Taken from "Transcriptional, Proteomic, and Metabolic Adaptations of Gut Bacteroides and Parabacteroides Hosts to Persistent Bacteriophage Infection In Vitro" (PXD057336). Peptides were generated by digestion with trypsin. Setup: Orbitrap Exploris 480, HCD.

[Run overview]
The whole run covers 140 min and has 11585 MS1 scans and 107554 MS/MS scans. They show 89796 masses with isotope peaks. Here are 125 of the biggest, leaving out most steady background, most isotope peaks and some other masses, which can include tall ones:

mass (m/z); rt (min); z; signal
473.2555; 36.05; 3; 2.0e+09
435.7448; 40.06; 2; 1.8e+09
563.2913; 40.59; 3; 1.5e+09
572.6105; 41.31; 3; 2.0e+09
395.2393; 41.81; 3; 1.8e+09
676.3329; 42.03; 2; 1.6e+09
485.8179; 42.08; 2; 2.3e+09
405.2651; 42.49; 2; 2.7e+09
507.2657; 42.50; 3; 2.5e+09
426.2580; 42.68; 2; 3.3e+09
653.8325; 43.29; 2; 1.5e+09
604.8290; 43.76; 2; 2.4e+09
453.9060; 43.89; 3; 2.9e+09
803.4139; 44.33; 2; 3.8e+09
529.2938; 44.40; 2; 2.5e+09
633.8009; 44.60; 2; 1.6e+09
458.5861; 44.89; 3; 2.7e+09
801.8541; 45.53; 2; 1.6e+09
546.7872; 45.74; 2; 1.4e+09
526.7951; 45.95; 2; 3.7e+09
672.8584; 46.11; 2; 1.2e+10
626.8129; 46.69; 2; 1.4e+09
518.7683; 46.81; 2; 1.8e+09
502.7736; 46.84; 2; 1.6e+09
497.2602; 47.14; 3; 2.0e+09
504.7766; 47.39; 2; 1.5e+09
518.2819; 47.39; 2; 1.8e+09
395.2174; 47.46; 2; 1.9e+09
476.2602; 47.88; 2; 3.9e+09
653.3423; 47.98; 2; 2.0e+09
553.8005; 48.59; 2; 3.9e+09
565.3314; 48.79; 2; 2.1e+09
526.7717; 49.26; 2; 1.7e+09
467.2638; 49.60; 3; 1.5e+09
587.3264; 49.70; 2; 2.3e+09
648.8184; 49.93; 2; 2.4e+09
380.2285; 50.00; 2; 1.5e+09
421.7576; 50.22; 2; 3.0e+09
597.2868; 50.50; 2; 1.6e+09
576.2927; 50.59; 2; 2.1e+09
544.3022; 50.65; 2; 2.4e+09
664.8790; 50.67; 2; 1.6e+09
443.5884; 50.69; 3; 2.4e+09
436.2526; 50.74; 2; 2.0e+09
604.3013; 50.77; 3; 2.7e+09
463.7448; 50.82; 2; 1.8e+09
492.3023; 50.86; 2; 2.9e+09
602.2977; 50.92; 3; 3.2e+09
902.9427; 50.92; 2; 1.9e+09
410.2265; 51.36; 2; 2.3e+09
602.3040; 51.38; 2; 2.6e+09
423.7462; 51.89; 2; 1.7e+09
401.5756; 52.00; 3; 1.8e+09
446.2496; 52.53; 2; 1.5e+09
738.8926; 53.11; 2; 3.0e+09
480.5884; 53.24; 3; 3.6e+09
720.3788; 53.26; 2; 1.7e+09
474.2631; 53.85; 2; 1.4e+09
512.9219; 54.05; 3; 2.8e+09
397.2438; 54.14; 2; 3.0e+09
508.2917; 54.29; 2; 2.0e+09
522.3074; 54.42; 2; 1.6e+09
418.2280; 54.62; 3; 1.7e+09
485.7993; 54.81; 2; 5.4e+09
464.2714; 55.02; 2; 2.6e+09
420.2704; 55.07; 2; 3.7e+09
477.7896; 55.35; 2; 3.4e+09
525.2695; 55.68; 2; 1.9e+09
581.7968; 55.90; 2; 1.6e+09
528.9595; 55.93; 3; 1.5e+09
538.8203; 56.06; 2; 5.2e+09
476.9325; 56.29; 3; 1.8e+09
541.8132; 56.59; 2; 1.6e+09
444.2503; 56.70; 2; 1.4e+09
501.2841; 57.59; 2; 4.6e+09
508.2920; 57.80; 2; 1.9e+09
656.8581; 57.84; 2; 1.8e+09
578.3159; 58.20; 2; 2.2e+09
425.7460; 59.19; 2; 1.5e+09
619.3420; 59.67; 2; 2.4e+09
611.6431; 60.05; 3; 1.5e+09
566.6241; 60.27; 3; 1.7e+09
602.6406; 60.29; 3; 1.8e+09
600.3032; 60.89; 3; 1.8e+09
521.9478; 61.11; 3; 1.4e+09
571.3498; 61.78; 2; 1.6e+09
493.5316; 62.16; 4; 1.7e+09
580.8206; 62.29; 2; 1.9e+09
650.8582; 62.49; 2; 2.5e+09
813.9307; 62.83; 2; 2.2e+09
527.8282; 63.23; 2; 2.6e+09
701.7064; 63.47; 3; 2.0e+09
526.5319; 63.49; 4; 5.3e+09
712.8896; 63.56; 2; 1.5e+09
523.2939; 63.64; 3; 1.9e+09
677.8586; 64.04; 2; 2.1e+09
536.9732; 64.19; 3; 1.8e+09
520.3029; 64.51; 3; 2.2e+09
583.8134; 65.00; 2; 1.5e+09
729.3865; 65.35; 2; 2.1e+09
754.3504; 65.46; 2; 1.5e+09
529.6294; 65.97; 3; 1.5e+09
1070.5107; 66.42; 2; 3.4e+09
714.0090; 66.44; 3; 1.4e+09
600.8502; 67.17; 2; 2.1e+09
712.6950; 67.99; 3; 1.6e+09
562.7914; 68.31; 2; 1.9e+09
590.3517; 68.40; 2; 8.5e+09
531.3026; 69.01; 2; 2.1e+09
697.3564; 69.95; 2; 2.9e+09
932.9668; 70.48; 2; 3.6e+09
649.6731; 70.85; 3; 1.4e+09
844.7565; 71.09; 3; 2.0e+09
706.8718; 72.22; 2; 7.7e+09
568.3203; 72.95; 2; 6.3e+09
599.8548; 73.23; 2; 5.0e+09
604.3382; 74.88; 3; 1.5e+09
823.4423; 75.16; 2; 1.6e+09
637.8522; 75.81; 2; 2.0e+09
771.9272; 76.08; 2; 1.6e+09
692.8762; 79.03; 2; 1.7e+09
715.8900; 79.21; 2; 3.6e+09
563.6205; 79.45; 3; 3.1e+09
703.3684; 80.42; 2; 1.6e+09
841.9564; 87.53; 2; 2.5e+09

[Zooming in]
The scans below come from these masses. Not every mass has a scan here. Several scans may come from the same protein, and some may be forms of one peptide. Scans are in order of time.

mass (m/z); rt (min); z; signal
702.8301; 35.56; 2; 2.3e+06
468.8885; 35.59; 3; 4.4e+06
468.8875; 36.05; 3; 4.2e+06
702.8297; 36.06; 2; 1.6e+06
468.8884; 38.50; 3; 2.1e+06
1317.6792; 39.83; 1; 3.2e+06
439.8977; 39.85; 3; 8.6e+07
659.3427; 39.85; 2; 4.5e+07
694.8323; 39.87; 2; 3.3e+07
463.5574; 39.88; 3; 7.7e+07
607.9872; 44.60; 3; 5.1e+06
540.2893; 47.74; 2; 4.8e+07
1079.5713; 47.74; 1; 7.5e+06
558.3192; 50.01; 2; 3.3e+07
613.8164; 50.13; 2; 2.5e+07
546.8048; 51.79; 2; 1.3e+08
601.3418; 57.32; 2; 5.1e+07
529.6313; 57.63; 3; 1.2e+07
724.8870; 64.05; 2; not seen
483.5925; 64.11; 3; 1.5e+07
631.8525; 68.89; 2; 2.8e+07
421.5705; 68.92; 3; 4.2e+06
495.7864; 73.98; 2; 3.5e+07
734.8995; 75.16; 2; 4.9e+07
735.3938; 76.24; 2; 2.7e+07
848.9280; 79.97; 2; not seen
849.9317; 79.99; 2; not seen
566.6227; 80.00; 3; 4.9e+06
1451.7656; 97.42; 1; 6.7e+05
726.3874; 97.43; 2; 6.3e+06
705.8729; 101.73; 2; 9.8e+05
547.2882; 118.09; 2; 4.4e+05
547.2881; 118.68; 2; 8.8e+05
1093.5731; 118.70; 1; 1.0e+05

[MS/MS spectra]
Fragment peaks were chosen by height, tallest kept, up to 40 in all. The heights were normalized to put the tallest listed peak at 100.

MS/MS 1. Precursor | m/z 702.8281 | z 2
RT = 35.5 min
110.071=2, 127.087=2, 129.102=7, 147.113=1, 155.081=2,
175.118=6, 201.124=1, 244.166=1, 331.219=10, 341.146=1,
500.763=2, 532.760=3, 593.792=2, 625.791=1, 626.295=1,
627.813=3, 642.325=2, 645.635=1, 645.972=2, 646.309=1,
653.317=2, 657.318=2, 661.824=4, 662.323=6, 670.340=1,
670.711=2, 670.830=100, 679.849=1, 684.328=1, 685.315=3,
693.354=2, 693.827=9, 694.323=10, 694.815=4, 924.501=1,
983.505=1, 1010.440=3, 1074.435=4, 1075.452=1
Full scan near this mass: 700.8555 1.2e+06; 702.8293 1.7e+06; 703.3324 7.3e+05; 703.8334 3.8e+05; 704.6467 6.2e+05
Likeliest peptide: GPGETQLEM[Oxidation]DRR
Conf.: 0.90
Source protein: GTPase HflX (hflX, A0A139LQQ1, Bacteroides intestinalis)
Fragment matches: 127.087 = a2+, 155.081 = b2+, 175.118 = y1+, 331.219 = y2+, 341.146 = b4+, 500.763 = y8-CH4SO++, 532.760 = y8++, 593.792 = y10-CH4SO++, 625.791 = y10++, 626.295 = y10++ 13C, 670.830 = prec-CH4SO++, 693.827 = prec-H2O++, 694.323 = prec-H2O++ 13C, 1010.440 = b10-CH4SO+, 1074.435 = b10+

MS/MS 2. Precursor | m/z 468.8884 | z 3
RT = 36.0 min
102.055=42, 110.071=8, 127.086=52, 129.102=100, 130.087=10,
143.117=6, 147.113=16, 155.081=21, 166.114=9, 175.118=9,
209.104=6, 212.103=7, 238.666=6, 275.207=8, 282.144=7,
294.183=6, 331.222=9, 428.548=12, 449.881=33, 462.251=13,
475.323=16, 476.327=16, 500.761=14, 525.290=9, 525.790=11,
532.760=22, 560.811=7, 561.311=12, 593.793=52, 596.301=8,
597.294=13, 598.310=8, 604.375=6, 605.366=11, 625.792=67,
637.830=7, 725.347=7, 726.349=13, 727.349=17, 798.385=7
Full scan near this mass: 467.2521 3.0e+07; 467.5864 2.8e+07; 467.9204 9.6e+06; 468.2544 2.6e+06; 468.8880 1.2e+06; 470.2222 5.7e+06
Same neutral mass as scan 1, in a different charge state and at about the same time. The peaks in common include that scan's b2+, y1+, y2+, y8++ and y10++.
Likeliest peptide: GPGETQLEM[Oxidation]DRR
Conf.: 0.90
Source protein: GTPase HflX (hflX, A0A139LQQ1, Bacteroides intestinalis)
Fragment matches: 102.055 = imm(E), 127.086 = a2+, 155.081 = b2+, 166.114 = y2++, 175.118 = y1+, 212.103 = b3+, 331.222 = y2+, 449.881 = y11+++, 500.761 = y8-CH4SO++, 532.760 = y8++, 593.793 = y10-CH4SO++, 625.792 = y10++

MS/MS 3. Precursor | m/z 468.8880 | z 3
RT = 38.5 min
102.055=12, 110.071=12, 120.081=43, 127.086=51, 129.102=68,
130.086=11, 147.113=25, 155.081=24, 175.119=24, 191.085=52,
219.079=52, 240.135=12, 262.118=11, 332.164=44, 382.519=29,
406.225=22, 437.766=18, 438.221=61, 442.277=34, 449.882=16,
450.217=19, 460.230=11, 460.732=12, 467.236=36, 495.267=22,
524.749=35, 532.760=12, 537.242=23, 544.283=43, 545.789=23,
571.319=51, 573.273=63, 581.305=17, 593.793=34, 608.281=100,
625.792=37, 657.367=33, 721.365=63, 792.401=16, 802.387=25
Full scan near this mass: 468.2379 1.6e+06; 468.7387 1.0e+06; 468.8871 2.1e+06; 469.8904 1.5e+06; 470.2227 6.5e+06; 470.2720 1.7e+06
Same neutral mass as scan 1, in a different charge state, but 3 min later. Recurring here: that scan's b2+, y1+, y8++ and y10++.
Likeliest peptide: GPGETQLEM[Oxidation]DRR
Conf.: 0.90
Source protein: GTPase HflX (hflX, A0A139LQQ1, Bacteroides intestinalis)
Fragment matches: 102.055 = imm(E), 127.086 = a2+, 155.081 = b2+, 175.119 = y1+, 449.882 = y11+++, 450.217 = y11+++ 13C, 532.760 = y8++, 593.793 = y10-CH4SO++, 625.792 = y10++

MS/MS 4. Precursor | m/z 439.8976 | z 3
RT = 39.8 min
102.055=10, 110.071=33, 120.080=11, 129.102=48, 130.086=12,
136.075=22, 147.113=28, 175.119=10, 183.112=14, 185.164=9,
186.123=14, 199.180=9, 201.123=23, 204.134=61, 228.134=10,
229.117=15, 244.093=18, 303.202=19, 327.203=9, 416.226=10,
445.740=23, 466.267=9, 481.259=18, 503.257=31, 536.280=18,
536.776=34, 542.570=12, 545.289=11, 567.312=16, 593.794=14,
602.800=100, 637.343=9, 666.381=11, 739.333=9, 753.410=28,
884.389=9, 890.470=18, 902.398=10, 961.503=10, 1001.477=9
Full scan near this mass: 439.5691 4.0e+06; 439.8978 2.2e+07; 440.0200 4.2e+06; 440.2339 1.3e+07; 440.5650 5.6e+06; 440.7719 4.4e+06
Likeliest peptide: LDQAHSVTYVGK
Conf.: 0.99
Source protein: GTPase HflX (hflX, A0A139LQQ1, Bacteroides intestinalis)
Fragment matches: 110.071 = imm(H), 129.102 = y1-H2O+, 130.086 = y1-NH3+, 136.075 = imm(Y), 147.113 = y1+, 186.123 = y2-H2O+, 201.123 = a2+, 204.134 = y2+, 229.117 = b2+, 244.093 = internal-DQ, 303.202 = y3+, 445.740 = y8++, 466.267 = y4+, 481.259 = y9++, 536.280 = y10-H2O++, 536.776 = y10-NH3++, 545.289 = y10++, 567.312 = y5+, 593.794 = y11-H2O++, 602.800 = y11++, 666.381 = y6+, 753.410 = y7+, 890.470 = y8+, 961.503 = y9+

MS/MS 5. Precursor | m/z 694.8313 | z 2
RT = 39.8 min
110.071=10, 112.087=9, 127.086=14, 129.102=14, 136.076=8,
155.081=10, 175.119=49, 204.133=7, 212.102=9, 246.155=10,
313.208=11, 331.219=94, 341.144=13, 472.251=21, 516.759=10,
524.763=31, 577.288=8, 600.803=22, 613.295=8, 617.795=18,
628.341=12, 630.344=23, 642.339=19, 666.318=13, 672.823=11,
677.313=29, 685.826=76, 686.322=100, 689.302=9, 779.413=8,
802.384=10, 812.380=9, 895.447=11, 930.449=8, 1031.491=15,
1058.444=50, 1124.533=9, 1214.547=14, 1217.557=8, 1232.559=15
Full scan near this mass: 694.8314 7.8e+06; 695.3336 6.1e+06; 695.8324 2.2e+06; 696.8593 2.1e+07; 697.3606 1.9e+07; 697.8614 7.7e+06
Against scan 1, this peptide measures about 15.99 Da lighter. Recurring here: scan 1's b2+, b4+, y1+ and y2+. Shifted by that mass, divided by the ion's charge: scan 1's b10+ to 1058.444, y8++ to 524.763, y10++ to 617.795.
Likeliest peptide: GPGETQLEMDRR
Conf.: 0.99
Source protein: GTPase HflX (hflX, A0A139LQQ1, Bacteroides intestinalis)
Fragment matches: 112.087 = imm(R-NH3), 127.086 = a2+, 155.081 = b2+, 175.119 = y1+, 212.102 = b3+, 313.208 = y2-H2O+, 331.219 = y2+, 341.144 = b4+, 524.763 = y8++, 577.288 = y4+, 617.795 = y10++, 666.318 = y11++, 685.826 = prec-H2O++, 686.322 = prec-NH3++, 689.302 = y5-NH3+, 802.384 = y6-NH3+, 812.380 = b8+, 930.449 = y7-NH3+, 1031.491 = y8-NH3+, 1058.444 = b10+, 1214.547 = b11+, 1217.557 = y10-NH3+

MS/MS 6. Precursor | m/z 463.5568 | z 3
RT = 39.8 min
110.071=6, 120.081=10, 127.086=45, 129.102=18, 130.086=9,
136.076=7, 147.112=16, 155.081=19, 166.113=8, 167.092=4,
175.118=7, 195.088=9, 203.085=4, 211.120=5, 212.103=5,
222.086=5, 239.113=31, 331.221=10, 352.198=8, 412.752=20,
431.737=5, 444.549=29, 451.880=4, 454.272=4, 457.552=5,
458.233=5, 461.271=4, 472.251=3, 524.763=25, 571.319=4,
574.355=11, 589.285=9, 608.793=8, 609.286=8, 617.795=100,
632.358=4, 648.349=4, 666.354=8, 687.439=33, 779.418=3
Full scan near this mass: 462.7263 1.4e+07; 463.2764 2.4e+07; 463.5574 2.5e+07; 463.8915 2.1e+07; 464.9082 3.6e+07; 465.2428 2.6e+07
The same neutral mass as scan 5, at another charge and at about the same time. Recurring here: scan 5's b2+, b3+, y1+, y2+, y8++ and y10++.
Likeliest peptide: GPGETQLEMDRR
Conf.: 0.90
Source protein: GTPase HflX (hflX, A0A139LQQ1, Bacteroides intestinalis)
Fragment matches: 127.086 = a2+, 155.081 = b2+, 166.113 = y2++, 175.118 = y1+, 212.103 = b3+, 331.221 = y2+, 444.549 = y11+++, 457.552 = prec-H2O+++, 524.763 = y8++, 589.285 = y9++, 608.793 = y10-H2O++, 609.286 = y10-NH3++, 617.795 = y10++
Probably co-isolated: THLINSIK/2 at m/z 463.28, with 147.112 = y1+, 239.113 = b2+, 352.198 = b3+, 461.271 = y4+, 574.355 = y5+, 666.354 = b6+, 687.439 = y6+

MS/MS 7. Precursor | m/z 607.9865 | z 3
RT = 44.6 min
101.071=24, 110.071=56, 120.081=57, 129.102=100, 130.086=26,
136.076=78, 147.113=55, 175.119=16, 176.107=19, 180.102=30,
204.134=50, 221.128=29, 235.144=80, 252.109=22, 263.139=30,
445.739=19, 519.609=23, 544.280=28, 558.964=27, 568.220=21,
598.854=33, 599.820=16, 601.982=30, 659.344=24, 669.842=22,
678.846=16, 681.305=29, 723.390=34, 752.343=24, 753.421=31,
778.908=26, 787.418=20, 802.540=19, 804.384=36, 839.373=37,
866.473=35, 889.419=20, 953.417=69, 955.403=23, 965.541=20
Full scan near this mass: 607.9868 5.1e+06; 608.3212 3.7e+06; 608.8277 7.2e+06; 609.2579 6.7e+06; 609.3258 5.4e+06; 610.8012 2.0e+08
Against scan 4, the neutral mass is about 504.27 Da heavier. Recurring here: that scan's y1+, y2+ and y8++.
Likeliest peptide: FTQKLDQAHSVTYVGK
Conf.: 0.99
Source protein: GTPase HflX (hflX, A0A139LQQ1, Bacteroides intestinalis)
Fragment matches: 101.071 = imm(Q), 110.071 = imm(H), 120.081 = imm(F), 129.102 = y1-H2O+, 130.086 = y1-NH3+, 136.076 = imm(Y), 147.113 = y1+, 204.134 = y2+, 221.128 = a2+, 445.739 = y8++, 558.964 = y15+++, 601.982 = prec-H2O+++, 659.344 = y12++, 669.842 = b12-H2O++, 678.846 = b12++, 723.390 = y13++, 778.908 = y14-NH3++, 787.418 = y14++
Probably co-isolated: VYNSALNM[Oxidation]C[Carbamidomethyl]K/2 at m/z 608.28, with 263.139 = b2+, 568.220 = y4+, 681.305 = y5+, 752.343 = y6+, 839.373 = y7+, 953.417 = y8+

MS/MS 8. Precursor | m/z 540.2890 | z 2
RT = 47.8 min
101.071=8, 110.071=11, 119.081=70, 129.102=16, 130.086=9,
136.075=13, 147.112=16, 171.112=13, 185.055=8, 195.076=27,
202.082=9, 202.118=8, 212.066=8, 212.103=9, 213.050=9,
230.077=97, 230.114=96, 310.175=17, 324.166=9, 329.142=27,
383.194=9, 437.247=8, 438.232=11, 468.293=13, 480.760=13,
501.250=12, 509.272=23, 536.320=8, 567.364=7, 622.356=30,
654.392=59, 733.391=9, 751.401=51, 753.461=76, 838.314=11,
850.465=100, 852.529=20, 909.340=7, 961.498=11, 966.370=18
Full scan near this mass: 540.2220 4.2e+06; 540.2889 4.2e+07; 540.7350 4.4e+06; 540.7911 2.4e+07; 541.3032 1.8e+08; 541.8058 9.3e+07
Likeliest peptide: TQVELAQYK
Conf.: 0.99
Source protein: GTPase HflX (hflX, A0A139LQQ1, Bacteroides intestinalis)
Fragment matches: 101.071 = imm(Q), 129.102 = y1-H2O+, 130.086 = y1-NH3+, 136.075 = imm(Y), 147.112 = y1+, 202.118 = a2+, 212.103 = b2-H2O+, 230.114 = b2+, 310.175 = y2+, 438.232 = y3+, 480.760 = y8-H2O++, 509.272 = y4+, 622.356 = y5+, 733.391 = y6-H2O+, 751.401 = y6+, 850.465 = y7+, 961.498 = y8-NH3+

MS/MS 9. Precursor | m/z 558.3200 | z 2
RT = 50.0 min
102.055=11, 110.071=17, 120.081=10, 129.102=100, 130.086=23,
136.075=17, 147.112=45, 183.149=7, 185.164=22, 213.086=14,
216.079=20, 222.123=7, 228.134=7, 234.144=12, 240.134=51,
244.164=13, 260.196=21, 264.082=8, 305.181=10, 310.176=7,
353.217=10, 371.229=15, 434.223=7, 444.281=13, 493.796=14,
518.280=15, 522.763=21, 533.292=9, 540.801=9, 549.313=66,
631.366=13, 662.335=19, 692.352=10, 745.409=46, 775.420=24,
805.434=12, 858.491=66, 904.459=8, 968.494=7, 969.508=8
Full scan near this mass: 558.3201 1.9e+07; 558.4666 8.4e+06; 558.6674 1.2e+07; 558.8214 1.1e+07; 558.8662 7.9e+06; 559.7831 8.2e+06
Likeliest peptide: EKINLEELK
Conf.: 0.90
Other possibilities: EKLNIEEIK (prob. 0.10)
Source protein: GTPase HflX (hflX, A0A139LQQ1, Bacteroides intestinalis)
Fragment matches, taking the likeliest candidate: 102.055 = a1+, 129.102 = y1-H2O+, 130.086 = y1-NH3+, 147.112 = y1+, 228.134 = internal-IN, 240.134 = b2-H2O+, 260.196 = y2+, 353.217 = b3-H2O+, 371.229 = b3+, 493.796 = y8++, 518.280 = y4+, 549.313 = prec-H2O++, 631.366 = y5+, 745.409 = y6+, 858.491 = y7+

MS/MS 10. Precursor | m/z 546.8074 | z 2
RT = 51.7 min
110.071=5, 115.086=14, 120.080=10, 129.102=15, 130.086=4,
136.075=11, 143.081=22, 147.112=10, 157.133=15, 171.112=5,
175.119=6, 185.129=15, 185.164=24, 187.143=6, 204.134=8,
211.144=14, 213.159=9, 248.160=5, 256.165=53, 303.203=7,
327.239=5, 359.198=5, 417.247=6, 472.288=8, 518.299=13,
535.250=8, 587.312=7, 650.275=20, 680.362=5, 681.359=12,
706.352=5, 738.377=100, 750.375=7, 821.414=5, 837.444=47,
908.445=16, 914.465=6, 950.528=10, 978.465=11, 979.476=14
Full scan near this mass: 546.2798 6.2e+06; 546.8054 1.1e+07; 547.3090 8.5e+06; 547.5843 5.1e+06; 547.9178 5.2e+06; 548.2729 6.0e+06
Likeliest peptide: AALVGYTNVGK
Conf.: 0.99
Source protein: GTPase HflX (hflX, A0A139LQQ1, Bacteroides intestinalis)
Fragment matches: 115.086 = a2+, 129.102 = y1-H2O+, 130.086 = y1-NH3+, 136.075 = imm(Y), 143.081 = b2+, 147.112 = y1+, 185.164 = internal-LV-CO, 204.134 = y2+, 213.159 = internal-LV, 256.165 = b3+, 303.203 = y3+, 417.247 = y4+, 681.359 = y6+, 738.377 = y7+, 837.444 = y8+, 950.528 = y9+
Probably co-isolated: IASAYDIPSR/2 at m/z 546.79, with 175.119 = y1+, 185.129 = b2+, 472.288 = y4+, 587.312 = y5+, 750.375 = y6+, 821.414 = y7+, 908.445 = y8+, 979.476 = y9+

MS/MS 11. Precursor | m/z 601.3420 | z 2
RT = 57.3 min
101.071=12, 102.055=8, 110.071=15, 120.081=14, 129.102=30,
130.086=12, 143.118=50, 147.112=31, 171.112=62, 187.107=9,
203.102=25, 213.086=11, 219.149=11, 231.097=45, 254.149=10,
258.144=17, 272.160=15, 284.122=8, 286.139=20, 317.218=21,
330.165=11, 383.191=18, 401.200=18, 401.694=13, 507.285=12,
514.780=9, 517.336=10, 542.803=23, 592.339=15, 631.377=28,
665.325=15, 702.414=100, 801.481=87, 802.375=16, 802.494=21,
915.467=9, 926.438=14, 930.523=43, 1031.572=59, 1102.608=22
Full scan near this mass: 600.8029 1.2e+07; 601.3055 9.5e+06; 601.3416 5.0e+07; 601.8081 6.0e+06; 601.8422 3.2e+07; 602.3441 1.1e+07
Likeliest peptide: VATEVANSIGLK
Conf.: 0.99
Source protein: Ribosomal RNA small subunit methyltransferase G (rsmG, A0A6N2SKT6, Bacteroides intestinalis)
Fragment matches: 102.055 = imm(E), 129.102 = y1-H2O+, 130.086 = y1-NH3+, 143.118 = a2+, 147.112 = y1+, 171.112 = b2+, 203.102 = internal-TE-CO, 213.086 = internal-TE-H2O, 231.097 = internal-TE, 254.149 = b3-H2O+, 258.144 = internal-SIG, 272.160 = b3+, 317.218 = y3+, 330.165 = internal-TEV, 383.191 = b4-H2O+, 401.200 = b4+, 507.285 = y10-H2O++, 517.336 = y5+, 542.803 = y11-H2O++, 592.339 = prec-H2O++, 631.377 = y6+, 702.414 = y7+, 801.481 = y8+, 930.523 = y9+, 1031.572 = y10+, 1102.608 = y11+

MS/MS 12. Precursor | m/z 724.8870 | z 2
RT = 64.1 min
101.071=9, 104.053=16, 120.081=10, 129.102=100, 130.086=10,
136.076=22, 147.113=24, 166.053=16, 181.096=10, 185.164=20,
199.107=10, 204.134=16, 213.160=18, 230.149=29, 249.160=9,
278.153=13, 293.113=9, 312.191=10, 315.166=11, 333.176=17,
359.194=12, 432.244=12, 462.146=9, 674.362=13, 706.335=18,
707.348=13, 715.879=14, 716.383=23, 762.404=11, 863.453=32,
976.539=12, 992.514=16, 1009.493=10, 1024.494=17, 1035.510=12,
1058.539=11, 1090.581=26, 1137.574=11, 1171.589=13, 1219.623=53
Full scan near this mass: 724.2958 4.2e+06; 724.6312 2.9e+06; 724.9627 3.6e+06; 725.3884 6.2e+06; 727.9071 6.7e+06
Likeliest peptide: TKENLTLEELMK
Conf.: 0.99
Source protein: GTPase HflX (hflX, A0A139LQQ1, Bacteroides intestinalis)
Fragment matches: 104.053 = imm(M), 129.102 = y1-H2O+, 130.086 = y1-NH3+, 147.113 = y1+, 230.149 = b2+, 278.153 = y2+, 359.194 = b3+, 674.362 = y11++, 715.879 = prec-H2O++, 716.383 = prec-H2O++ 13C, 762.404 = y6+, 863.453 = y7+, 976.539 = y8+, 1058.539 = b9+, 1090.581 = y9+, 1219.623 = y10+

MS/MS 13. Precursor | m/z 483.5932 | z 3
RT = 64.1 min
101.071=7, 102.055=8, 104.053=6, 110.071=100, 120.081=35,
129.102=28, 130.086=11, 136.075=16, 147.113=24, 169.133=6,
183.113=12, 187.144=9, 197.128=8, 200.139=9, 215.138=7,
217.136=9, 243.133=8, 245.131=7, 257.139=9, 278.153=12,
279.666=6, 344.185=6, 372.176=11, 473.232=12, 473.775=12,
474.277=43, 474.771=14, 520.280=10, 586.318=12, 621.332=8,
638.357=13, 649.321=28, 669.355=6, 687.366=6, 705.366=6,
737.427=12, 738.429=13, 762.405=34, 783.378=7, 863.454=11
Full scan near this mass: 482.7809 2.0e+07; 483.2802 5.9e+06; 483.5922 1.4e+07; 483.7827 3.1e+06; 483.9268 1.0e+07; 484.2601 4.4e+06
Same neutral mass as scan 12, at another charge and at about the same time. The peaks in common include that scan's y1+, y2+, y6+ and y7+.
Likeliest peptide: TKENLTLEELMK
Conf.: 0.99
Source protein: GTPase HflX (hflX, A0A139LQQ1, Bacteroides intestinalis)
Fragment matches: 102.055 = imm(E), 104.053 = imm(M), 129.102 = y1-H2O+, 130.086 = y1-NH3+, 147.113 = y1+, 278.153 = y2+, 344.185 = b6++, 372.176 = internal-LEE, 473.232 = b4+, 520.280 = y4+, 586.318 = b5+, 649.321 = y5+, 669.355 = b6-H2O+, 687.366 = b6+, 762.405 = y6+, 863.454 = y7+

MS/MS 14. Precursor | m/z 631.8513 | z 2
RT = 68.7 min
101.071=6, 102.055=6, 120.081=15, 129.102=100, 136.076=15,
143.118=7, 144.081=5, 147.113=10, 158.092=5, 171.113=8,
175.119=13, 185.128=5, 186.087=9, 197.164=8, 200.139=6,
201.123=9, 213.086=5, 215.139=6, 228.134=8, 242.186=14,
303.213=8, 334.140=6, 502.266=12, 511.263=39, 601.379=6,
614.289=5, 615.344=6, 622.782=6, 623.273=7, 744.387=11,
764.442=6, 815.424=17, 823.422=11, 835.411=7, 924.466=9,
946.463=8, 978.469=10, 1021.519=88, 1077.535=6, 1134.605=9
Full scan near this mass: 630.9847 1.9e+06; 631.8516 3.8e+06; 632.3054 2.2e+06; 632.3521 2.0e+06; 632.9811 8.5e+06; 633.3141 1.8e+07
Likeliest peptide: KLPTDLVDSFK
Conf.: 0.99
Source protein: GTPase HflX (hflX, A0A139LQQ1, Bacteroides intestinalis)
Fragment matches: 120.081 = imm(F), 129.102 = y1-H2O+, 147.113 = y1+, 242.186 = b2+, 511.263 = y9++, 823.422 = y7+, 924.466 = y8+, 1021.519 = y9+, 1134.605 = y10+
Probably co-isolated: GIM[Oxidation]MAELPTER/2 at m/z 632.31, with 171.113 = b2+, 175.119 = y1+, 615.344 = y5+, 744.387 = y6+, 815.424 = y7+, 946.463 = y8+

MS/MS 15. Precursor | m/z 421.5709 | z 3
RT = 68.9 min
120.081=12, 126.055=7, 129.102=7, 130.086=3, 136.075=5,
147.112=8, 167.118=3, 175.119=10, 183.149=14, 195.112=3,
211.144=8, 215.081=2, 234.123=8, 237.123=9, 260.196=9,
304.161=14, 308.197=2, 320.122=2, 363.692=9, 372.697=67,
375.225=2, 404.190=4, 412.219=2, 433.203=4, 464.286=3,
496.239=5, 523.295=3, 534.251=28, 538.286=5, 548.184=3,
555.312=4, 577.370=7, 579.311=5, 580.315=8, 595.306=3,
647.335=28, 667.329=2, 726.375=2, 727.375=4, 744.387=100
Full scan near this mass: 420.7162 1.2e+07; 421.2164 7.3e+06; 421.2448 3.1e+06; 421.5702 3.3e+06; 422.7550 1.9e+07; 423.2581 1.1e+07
Likeliest peptide: KLPTDLVDSFK
Conf.: 0.90
Source protein: GTPase HflX (hflX, A0A139LQQ1, Bacteroides intestinalis)
Fragment matches: 120.081 = imm(F), 129.102 = y1-H2O+, 130.086 = y1-NH3+, 147.112 = y1+, 496.239 = y4+, 538.286 = b5-NH3+, 555.312 = b5+, 595.306 = y5+

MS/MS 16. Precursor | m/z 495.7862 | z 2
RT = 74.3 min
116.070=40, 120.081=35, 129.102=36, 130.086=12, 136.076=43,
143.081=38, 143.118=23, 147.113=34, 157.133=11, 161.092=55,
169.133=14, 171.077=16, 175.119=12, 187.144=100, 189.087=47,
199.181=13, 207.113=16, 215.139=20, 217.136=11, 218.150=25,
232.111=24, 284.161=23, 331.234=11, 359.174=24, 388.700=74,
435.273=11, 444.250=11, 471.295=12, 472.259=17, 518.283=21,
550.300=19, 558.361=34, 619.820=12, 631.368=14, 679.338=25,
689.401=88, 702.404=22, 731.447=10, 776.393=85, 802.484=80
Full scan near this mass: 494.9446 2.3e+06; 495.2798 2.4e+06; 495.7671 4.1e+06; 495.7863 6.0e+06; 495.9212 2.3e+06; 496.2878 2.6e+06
Likeliest peptide: STLMNLLAK
Conf.: 0.75
Other possibilities: STIMNLLAK (prob. 0.20)
Source protein: GTPase HflX (hflX, A0A139LQQ1, Bacteroides intestinalis)
Fragment matches, taking the likeliest candidate: 129.102 = y1-H2O+, 130.086 = y1-NH3+, 147.113 = y1+, 161.092 = a2+, 171.077 = b2-H2O+, 189.087 = b2+, 218.150 = y2+, 284.161 = b3-H2O+, 331.234 = y3+, 359.174 = internal-LMN, 472.259 = internal-LMNL, 558.361 = y5+, 689.401 = y6+, 802.484 = y7+
Probably co-isolated: TIPEDLFR/2 at m/z 495.77, with 175.119 = y1+, 215.139 = b2+, 435.273 = y3+, 550.300 = y4+, 679.338 = y5+, 776.393 = y6+

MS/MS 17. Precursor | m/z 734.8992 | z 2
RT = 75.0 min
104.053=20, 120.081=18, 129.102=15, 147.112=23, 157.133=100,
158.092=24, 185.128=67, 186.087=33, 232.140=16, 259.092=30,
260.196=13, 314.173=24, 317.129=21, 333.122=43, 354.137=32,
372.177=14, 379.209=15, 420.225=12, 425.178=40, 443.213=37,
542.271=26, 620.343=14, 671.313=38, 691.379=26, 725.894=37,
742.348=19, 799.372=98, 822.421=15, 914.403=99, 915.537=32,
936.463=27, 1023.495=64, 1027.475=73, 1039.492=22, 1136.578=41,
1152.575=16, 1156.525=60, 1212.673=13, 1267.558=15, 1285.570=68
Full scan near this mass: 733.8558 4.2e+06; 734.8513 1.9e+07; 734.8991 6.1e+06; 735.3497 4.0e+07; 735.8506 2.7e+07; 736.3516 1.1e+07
Likeliest peptide: QQNALPNGLIC[Carbamidomethyl]LK
Conf.: 0.90
Source protein: Ribosomal RNA small subunit methyltransferase G (rsmG, A0A6N2SKT6, Bacteroides intestinalis)
Fragment matches: 129.102 = y1-H2O+, 147.112 = y1+, 260.196 = y2+, 354.137 = b3-NH3+, 420.225 = y3+, 425.178 = b4-NH3+, 725.894 = prec-H2O++, 1212.673 = y11+
Probably co-isolated: AIEELDGAEYFGR/2 at m/z 735.35, with 185.128 = b2+, 232.140 = y2+, 314.173 = b3+, 379.209 = y3+, 443.213 = b4+, 542.271 = y4+, 671.313 = y5+, 742.348 = y6+, 799.372 = y7+, 914.403 = y8+, 1156.525 = y10+, 1285.570 = y11+

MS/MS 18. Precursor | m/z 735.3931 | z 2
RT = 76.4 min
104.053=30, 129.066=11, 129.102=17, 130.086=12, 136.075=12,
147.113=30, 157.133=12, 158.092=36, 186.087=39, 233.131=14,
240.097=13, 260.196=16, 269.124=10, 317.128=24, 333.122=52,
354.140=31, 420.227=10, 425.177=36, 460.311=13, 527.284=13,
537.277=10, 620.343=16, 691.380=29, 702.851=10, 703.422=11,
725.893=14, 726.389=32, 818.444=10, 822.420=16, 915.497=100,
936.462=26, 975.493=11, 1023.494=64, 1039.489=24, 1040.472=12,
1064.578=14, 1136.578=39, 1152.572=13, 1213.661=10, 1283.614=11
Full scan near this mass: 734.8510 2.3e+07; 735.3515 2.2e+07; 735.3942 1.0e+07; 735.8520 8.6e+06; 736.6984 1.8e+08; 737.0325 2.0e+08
Compared with scan 17, the neutral mass is about 0.99 Da heavier. The peaks in common include scan 17's y1+, y2+ and y3+. Shifted by that mass: that scan's y11+ to 1213.661.
Likeliest peptide: QQNALPN[Deamidated]GLIC[Carbamidomethyl]LK
Conf.: 0.98
Source protein: Ribosomal RNA small subunit methyltransferase G (rsmG, A0A6N2SKT6, Bacteroides intestinalis)
Fragment matches: 129.102 = y1-H2O+, 130.086 = y1-NH3+, 147.113 = y1+, 240.097 = b2-NH3+, 260.196 = y2+, 354.140 = b3-NH3+, 420.227 = y3+, 425.177 = b4-NH3+, 537.277 = b5-H2O+, 703.422 = y6+, 726.389 = prec-H2O++, 818.444 = y7+, 915.497 = y8+, 1213.661 = y11+

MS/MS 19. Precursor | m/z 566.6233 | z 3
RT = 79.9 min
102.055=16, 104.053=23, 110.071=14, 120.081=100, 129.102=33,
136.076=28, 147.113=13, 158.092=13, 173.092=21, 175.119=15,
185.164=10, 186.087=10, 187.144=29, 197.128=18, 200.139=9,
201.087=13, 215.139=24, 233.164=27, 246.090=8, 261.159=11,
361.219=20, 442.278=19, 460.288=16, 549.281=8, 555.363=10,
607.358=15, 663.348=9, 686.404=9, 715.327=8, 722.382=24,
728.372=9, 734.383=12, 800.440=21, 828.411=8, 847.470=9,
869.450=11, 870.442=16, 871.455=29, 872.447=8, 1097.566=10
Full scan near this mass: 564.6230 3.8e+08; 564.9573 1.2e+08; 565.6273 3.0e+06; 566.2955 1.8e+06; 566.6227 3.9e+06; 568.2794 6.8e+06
Likeliest peptide: AEEEKQLFDFVVSR with an M+1 precursor
Conf.: 0.99
Source protein: Ribosomal RNA small subunit methyltransferase G (rsmG, A0A6N2SKT6, Bacteroides intestinalis)
Fragment matches: 102.055 = imm(E), 120.081 = imm(F), 158.092 = y1-NH3+, 173.092 = a2+, 175.119 = y1+, 201.087 = b2+, 233.164 = internal-LF-CO, 261.159 = internal-LF, 361.219 = y3+, 442.278 = y4-H2O+, 460.288 = y4+, 607.358 = y5+, 715.327 = b6+, 722.382 = y6+, 828.411 = b7+, 869.450 = y7+

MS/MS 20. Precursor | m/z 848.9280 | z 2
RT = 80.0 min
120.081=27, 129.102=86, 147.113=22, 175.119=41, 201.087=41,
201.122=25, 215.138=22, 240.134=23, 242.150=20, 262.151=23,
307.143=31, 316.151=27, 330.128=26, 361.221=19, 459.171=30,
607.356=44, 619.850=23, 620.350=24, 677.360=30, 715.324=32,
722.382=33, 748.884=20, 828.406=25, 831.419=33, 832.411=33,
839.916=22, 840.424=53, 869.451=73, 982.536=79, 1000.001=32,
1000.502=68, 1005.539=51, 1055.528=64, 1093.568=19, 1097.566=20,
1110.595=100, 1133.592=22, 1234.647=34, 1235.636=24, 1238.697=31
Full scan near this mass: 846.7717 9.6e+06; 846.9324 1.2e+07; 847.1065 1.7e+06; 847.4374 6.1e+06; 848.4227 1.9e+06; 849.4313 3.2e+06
Likeliest peptide: AEEEKQLFDFVVSR
Conf.: 0.99
Source protein: Ribosomal RNA small subunit methyltransferase G (rsmG, A0A6N2SKT6, Bacteroides intestinalis)
Fragment matches: 120.081 = imm(F), 175.119 = y1+, 201.087 = b2+, 242.150 = internal-QL, 262.151 = y2+, 330.128 = b3+, 361.221 = y3+, 459.171 = b4+, 607.356 = y5+, 619.850 = y10++, 620.350 = y10++ 13C, 715.324 = b6+, 722.382 = y6+, 748.884 = y12++, 828.406 = b7+, 840.424 = prec-NH3++, 869.451 = y7+, 982.536 = y8+, 1093.568 = y9-NH3+, 1110.595 = y9+, 1238.697 = y10+

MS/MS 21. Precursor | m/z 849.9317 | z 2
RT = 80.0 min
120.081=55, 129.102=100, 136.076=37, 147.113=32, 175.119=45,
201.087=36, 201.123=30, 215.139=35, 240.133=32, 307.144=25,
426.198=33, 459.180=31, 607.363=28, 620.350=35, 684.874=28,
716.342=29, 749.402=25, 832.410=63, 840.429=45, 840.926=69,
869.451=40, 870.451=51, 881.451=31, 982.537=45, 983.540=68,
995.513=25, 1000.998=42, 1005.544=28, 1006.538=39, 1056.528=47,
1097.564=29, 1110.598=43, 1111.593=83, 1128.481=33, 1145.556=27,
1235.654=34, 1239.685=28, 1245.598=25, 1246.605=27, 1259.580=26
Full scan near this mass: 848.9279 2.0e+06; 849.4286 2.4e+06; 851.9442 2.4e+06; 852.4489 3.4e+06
Likeliest peptide: AEEEKQLFDFVVSR with an M+2 precursor
Conf.: 0.65
Other possibilities: AEEEKQ[Deamidated]LFDFVVSR with an M+1 precursor (prob. 0.35)
Source protein: Ribosomal RNA small subunit methyltransferase G (rsmG, A0A6N2SKT6, Bacteroides intestinalis)
Fragment matches, taking the likeliest candidate: 120.081 = imm(F), 175.119 = y1+, 201.087 = b2+, 459.180 = b4+, 607.363 = y5+, 840.429 = prec-NH3++, 840.926 = prec-NH3++ 13C, 869.451 = y7+, 870.451 = y7+ 13C, 982.537 = y8+, 983.540 = y8+ 13C, 1110.598 = y9+, 1111.593 = y9+ 13C

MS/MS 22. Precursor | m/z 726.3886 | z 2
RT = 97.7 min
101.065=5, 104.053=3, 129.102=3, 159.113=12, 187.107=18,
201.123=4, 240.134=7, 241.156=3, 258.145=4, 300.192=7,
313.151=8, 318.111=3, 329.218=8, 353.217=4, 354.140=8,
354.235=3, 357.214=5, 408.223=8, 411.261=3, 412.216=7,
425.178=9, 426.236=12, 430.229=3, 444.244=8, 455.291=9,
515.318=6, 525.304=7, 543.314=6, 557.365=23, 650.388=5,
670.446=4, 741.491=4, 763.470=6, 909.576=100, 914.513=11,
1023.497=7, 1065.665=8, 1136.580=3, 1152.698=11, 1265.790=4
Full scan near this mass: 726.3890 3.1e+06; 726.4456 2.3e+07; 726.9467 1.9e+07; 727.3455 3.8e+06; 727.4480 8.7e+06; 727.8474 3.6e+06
Likeliest peptide: [Gln->pyro-Glu]-QQNALPNGLIC[Carbamidomethyl]LK
Conf.: 0.90
Source protein: Ribosomal RNA small subunit methyltransferase G (rsmG, A0A6N2SKT6, Bacteroides intestinalis)
Fragment matches: 129.102 = y1-H2O+, 354.140 = b3+, 425.178 = b4+, 914.513 = y8+
Probably co-isolated: SVLSGVPAALPSLIK/2 at m/z 726.45, with 187.107 = b2+, 300.192 = b3+, 444.244 = b5+, 543.314 = b6+, 557.365 = y5+, 670.446 = y6+, 741.491 = y7+, 909.576 = y9+, 1065.665 = y11+, 1152.698 = y12+, 1265.790 = y13+

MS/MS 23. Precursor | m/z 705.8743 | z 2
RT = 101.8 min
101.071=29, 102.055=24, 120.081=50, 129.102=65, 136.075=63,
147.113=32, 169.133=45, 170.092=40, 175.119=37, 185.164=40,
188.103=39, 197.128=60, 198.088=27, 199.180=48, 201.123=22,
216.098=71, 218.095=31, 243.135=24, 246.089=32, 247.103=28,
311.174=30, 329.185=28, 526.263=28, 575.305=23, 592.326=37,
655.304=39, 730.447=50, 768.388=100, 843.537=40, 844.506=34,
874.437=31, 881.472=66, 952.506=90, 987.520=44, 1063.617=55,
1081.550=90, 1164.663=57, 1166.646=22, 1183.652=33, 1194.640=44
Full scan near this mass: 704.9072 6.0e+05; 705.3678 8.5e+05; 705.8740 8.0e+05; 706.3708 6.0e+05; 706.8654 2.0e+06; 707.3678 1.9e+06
Likeliest peptide: unknown
Several fragments fit a peptide of similar m/z: NTLEAIIESYTR/2 at m/z 705.37, with 175.119 = y1+, 216.098 = b2+, 329.185 = b3+, 526.263 = y4+, 655.304 = y5+, 768.388 = y6+, 881.472 = y7+, 952.506 = y8+, 1081.550 = y9+, 1194.640 = y10+

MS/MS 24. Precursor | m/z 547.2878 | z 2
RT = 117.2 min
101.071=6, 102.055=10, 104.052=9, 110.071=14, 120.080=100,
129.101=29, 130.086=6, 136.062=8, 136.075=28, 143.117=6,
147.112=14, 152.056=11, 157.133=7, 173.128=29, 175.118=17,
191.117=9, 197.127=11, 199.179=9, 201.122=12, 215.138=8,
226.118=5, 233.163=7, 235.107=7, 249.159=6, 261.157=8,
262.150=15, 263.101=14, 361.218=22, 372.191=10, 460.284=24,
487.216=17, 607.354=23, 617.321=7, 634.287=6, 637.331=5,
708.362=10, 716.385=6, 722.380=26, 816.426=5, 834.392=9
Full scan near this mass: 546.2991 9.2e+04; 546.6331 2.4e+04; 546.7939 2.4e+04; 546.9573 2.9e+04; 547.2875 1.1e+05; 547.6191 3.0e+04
Relative to scan 20, the neutral mass is about 603.28 Da lighter. The peaks in common include scan 20's y1+, y2+, y3+, y5+ and y6+.
Likeliest peptide: [Gln->pyro-Glu]-QLFDFVVSR
Conf.: 0.99
Source protein: Ribosomal RNA small subunit methyltransferase G (rsmG, A0A6N2SKT6, Bacteroides intestinalis)
Fragment matches: 101.071 = imm(Q), 120.080 = imm(F), 175.118 = y1+, 197.127 = a2+, 233.163 = internal-LF-CO, 235.107 = internal-FD-CO, 261.157 = internal-LF, 262.150 = y2+, 263.101 = internal-FD, 361.218 = y3+, 372.191 = b3+, 460.284 = y4+, 487.216 = b4+, 607.354 = y5+, 634.287 = b5+, 722.380 = y6+

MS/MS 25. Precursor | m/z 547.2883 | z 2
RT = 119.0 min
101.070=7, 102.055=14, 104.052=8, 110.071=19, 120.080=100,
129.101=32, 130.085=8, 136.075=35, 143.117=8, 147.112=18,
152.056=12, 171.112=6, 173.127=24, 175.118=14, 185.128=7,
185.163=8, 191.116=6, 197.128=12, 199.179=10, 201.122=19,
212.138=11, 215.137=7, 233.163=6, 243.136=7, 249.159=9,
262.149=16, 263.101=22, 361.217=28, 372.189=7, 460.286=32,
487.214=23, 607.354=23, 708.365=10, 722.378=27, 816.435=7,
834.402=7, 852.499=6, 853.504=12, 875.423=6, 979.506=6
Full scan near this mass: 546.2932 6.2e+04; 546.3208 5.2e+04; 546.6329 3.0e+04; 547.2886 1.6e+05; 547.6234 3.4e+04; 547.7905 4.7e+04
The same precursor as scan 24, but 2 min later. The peaks in common include scan 24's b3+, b4+, y1+, y2+, y3+, y4+, y5+ and y6+.
Likeliest peptide: [Gln->pyro-Glu]-QLFDFVVSR
Conf.: 0.99
Source protein: Ribosomal RNA small subunit methyltransferase G (rsmG, A0A6N2SKT6, Bacteroides intestinalis)
Fragment matches: 101.070 = imm(Q), 120.080 = imm(F), 175.118 = y1+, 197.128 = a2+, 262.149 = y2+, 263.101 = internal-FD, 361.217 = y3+, 372.189 = b3+, 460.286 = y4+, 487.214 = b4+, 607.354 = y5+, 722.378 = y6+

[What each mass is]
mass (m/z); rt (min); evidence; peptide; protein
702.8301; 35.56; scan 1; GPGETQLEM[Oxidation]DRR; hflX
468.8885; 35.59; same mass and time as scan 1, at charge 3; GPGETQLEM[Oxidation]DRR; hflX
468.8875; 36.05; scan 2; GPGETQLEM[Oxidation]DRR; hflX
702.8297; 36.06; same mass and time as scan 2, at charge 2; GPGETQLEM[Oxidation]DRR; hflX
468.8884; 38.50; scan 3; GPGETQLEM[Oxidation]DRR; hflX
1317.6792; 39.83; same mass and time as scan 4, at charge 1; LDQAHSVTYVGK; hflX
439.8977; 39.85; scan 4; LDQAHSVTYVGK; hflX
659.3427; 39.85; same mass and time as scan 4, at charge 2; LDQAHSVTYVGK; hflX
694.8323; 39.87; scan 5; GPGETQLEMDRR; hflX
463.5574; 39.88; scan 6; GPGETQLEMDRR; hflX
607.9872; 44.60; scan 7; FTQKLDQAHSVTYVGK; hflX
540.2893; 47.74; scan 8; TQVELAQYK; hflX
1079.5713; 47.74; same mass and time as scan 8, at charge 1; TQVELAQYK; hflX
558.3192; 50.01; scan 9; EKINLEELK; hflX
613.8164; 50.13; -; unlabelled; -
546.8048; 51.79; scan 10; AALVGYTNVGK; hflX
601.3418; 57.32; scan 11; VATEVANSIGLK; rsmG
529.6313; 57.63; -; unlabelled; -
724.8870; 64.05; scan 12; TKENLTLEELMK; hflX
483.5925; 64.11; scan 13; TKENLTLEELMK; hflX
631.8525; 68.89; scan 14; KLPTDLVDSFK; hflX
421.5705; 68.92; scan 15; KLPTDLVDSFK; hflX
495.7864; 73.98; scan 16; STLMNLLAK (I or L uncertain); hflX
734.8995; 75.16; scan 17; QQNALPNGLIC[Carbamidomethyl]LK; rsmG
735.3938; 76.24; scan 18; QQNALPN[Deamidated]GLIC[Carbamidomethyl]LK; rsmG
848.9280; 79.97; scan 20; AEEEKQLFDFVVSR; rsmG
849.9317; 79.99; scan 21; AEEEKQLFDFVVSR with an M+2 precursor (uncertain); rsmG
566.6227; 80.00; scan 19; AEEEKQLFDFVVSR with an M+1 precursor; rsmG
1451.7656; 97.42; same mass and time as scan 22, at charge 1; [Gln->pyro-Glu]-QQNALPNGLIC[Carbamidomethyl]LK; rsmG
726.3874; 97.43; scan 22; [Gln->pyro-Glu]-QQNALPNGLIC[Carbamidomethyl]LK; rsmG
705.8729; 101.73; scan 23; unlabelled; -
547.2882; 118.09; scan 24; [Gln->pyro-Glu]-QLFDFVVSR; rsmG
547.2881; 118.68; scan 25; [Gln->pyro-Glu]-QLFDFVVSR; rsmG
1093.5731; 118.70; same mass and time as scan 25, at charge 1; [Gln->pyro-Glu]-QLFDFVVSR; rsmG

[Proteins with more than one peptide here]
- Scans 1, 2, 3, 4, 5, 6, 7, 8, 9, 10, 12, 13, 14, 15 and 16: 9 peptides of GTPase HflX (hflX, A0A139LQQ1, Bacteroides intestinalis). These scans cover residues 51-66, 133-141, 174-185, 218-237, 275-285, 353-364 and 381-389 of its 419 residues.
- Scans 11, 17, 18, 19, 20, 21, 22, 24 and 25: 4 peptides of Ribosomal RNA small subunit methyltransferase G (rsmG, A0A6N2SKT6, Bacteroides intestinalis). These scans cover residues 102-113, 122-135 and 155-167 of its 206 residues.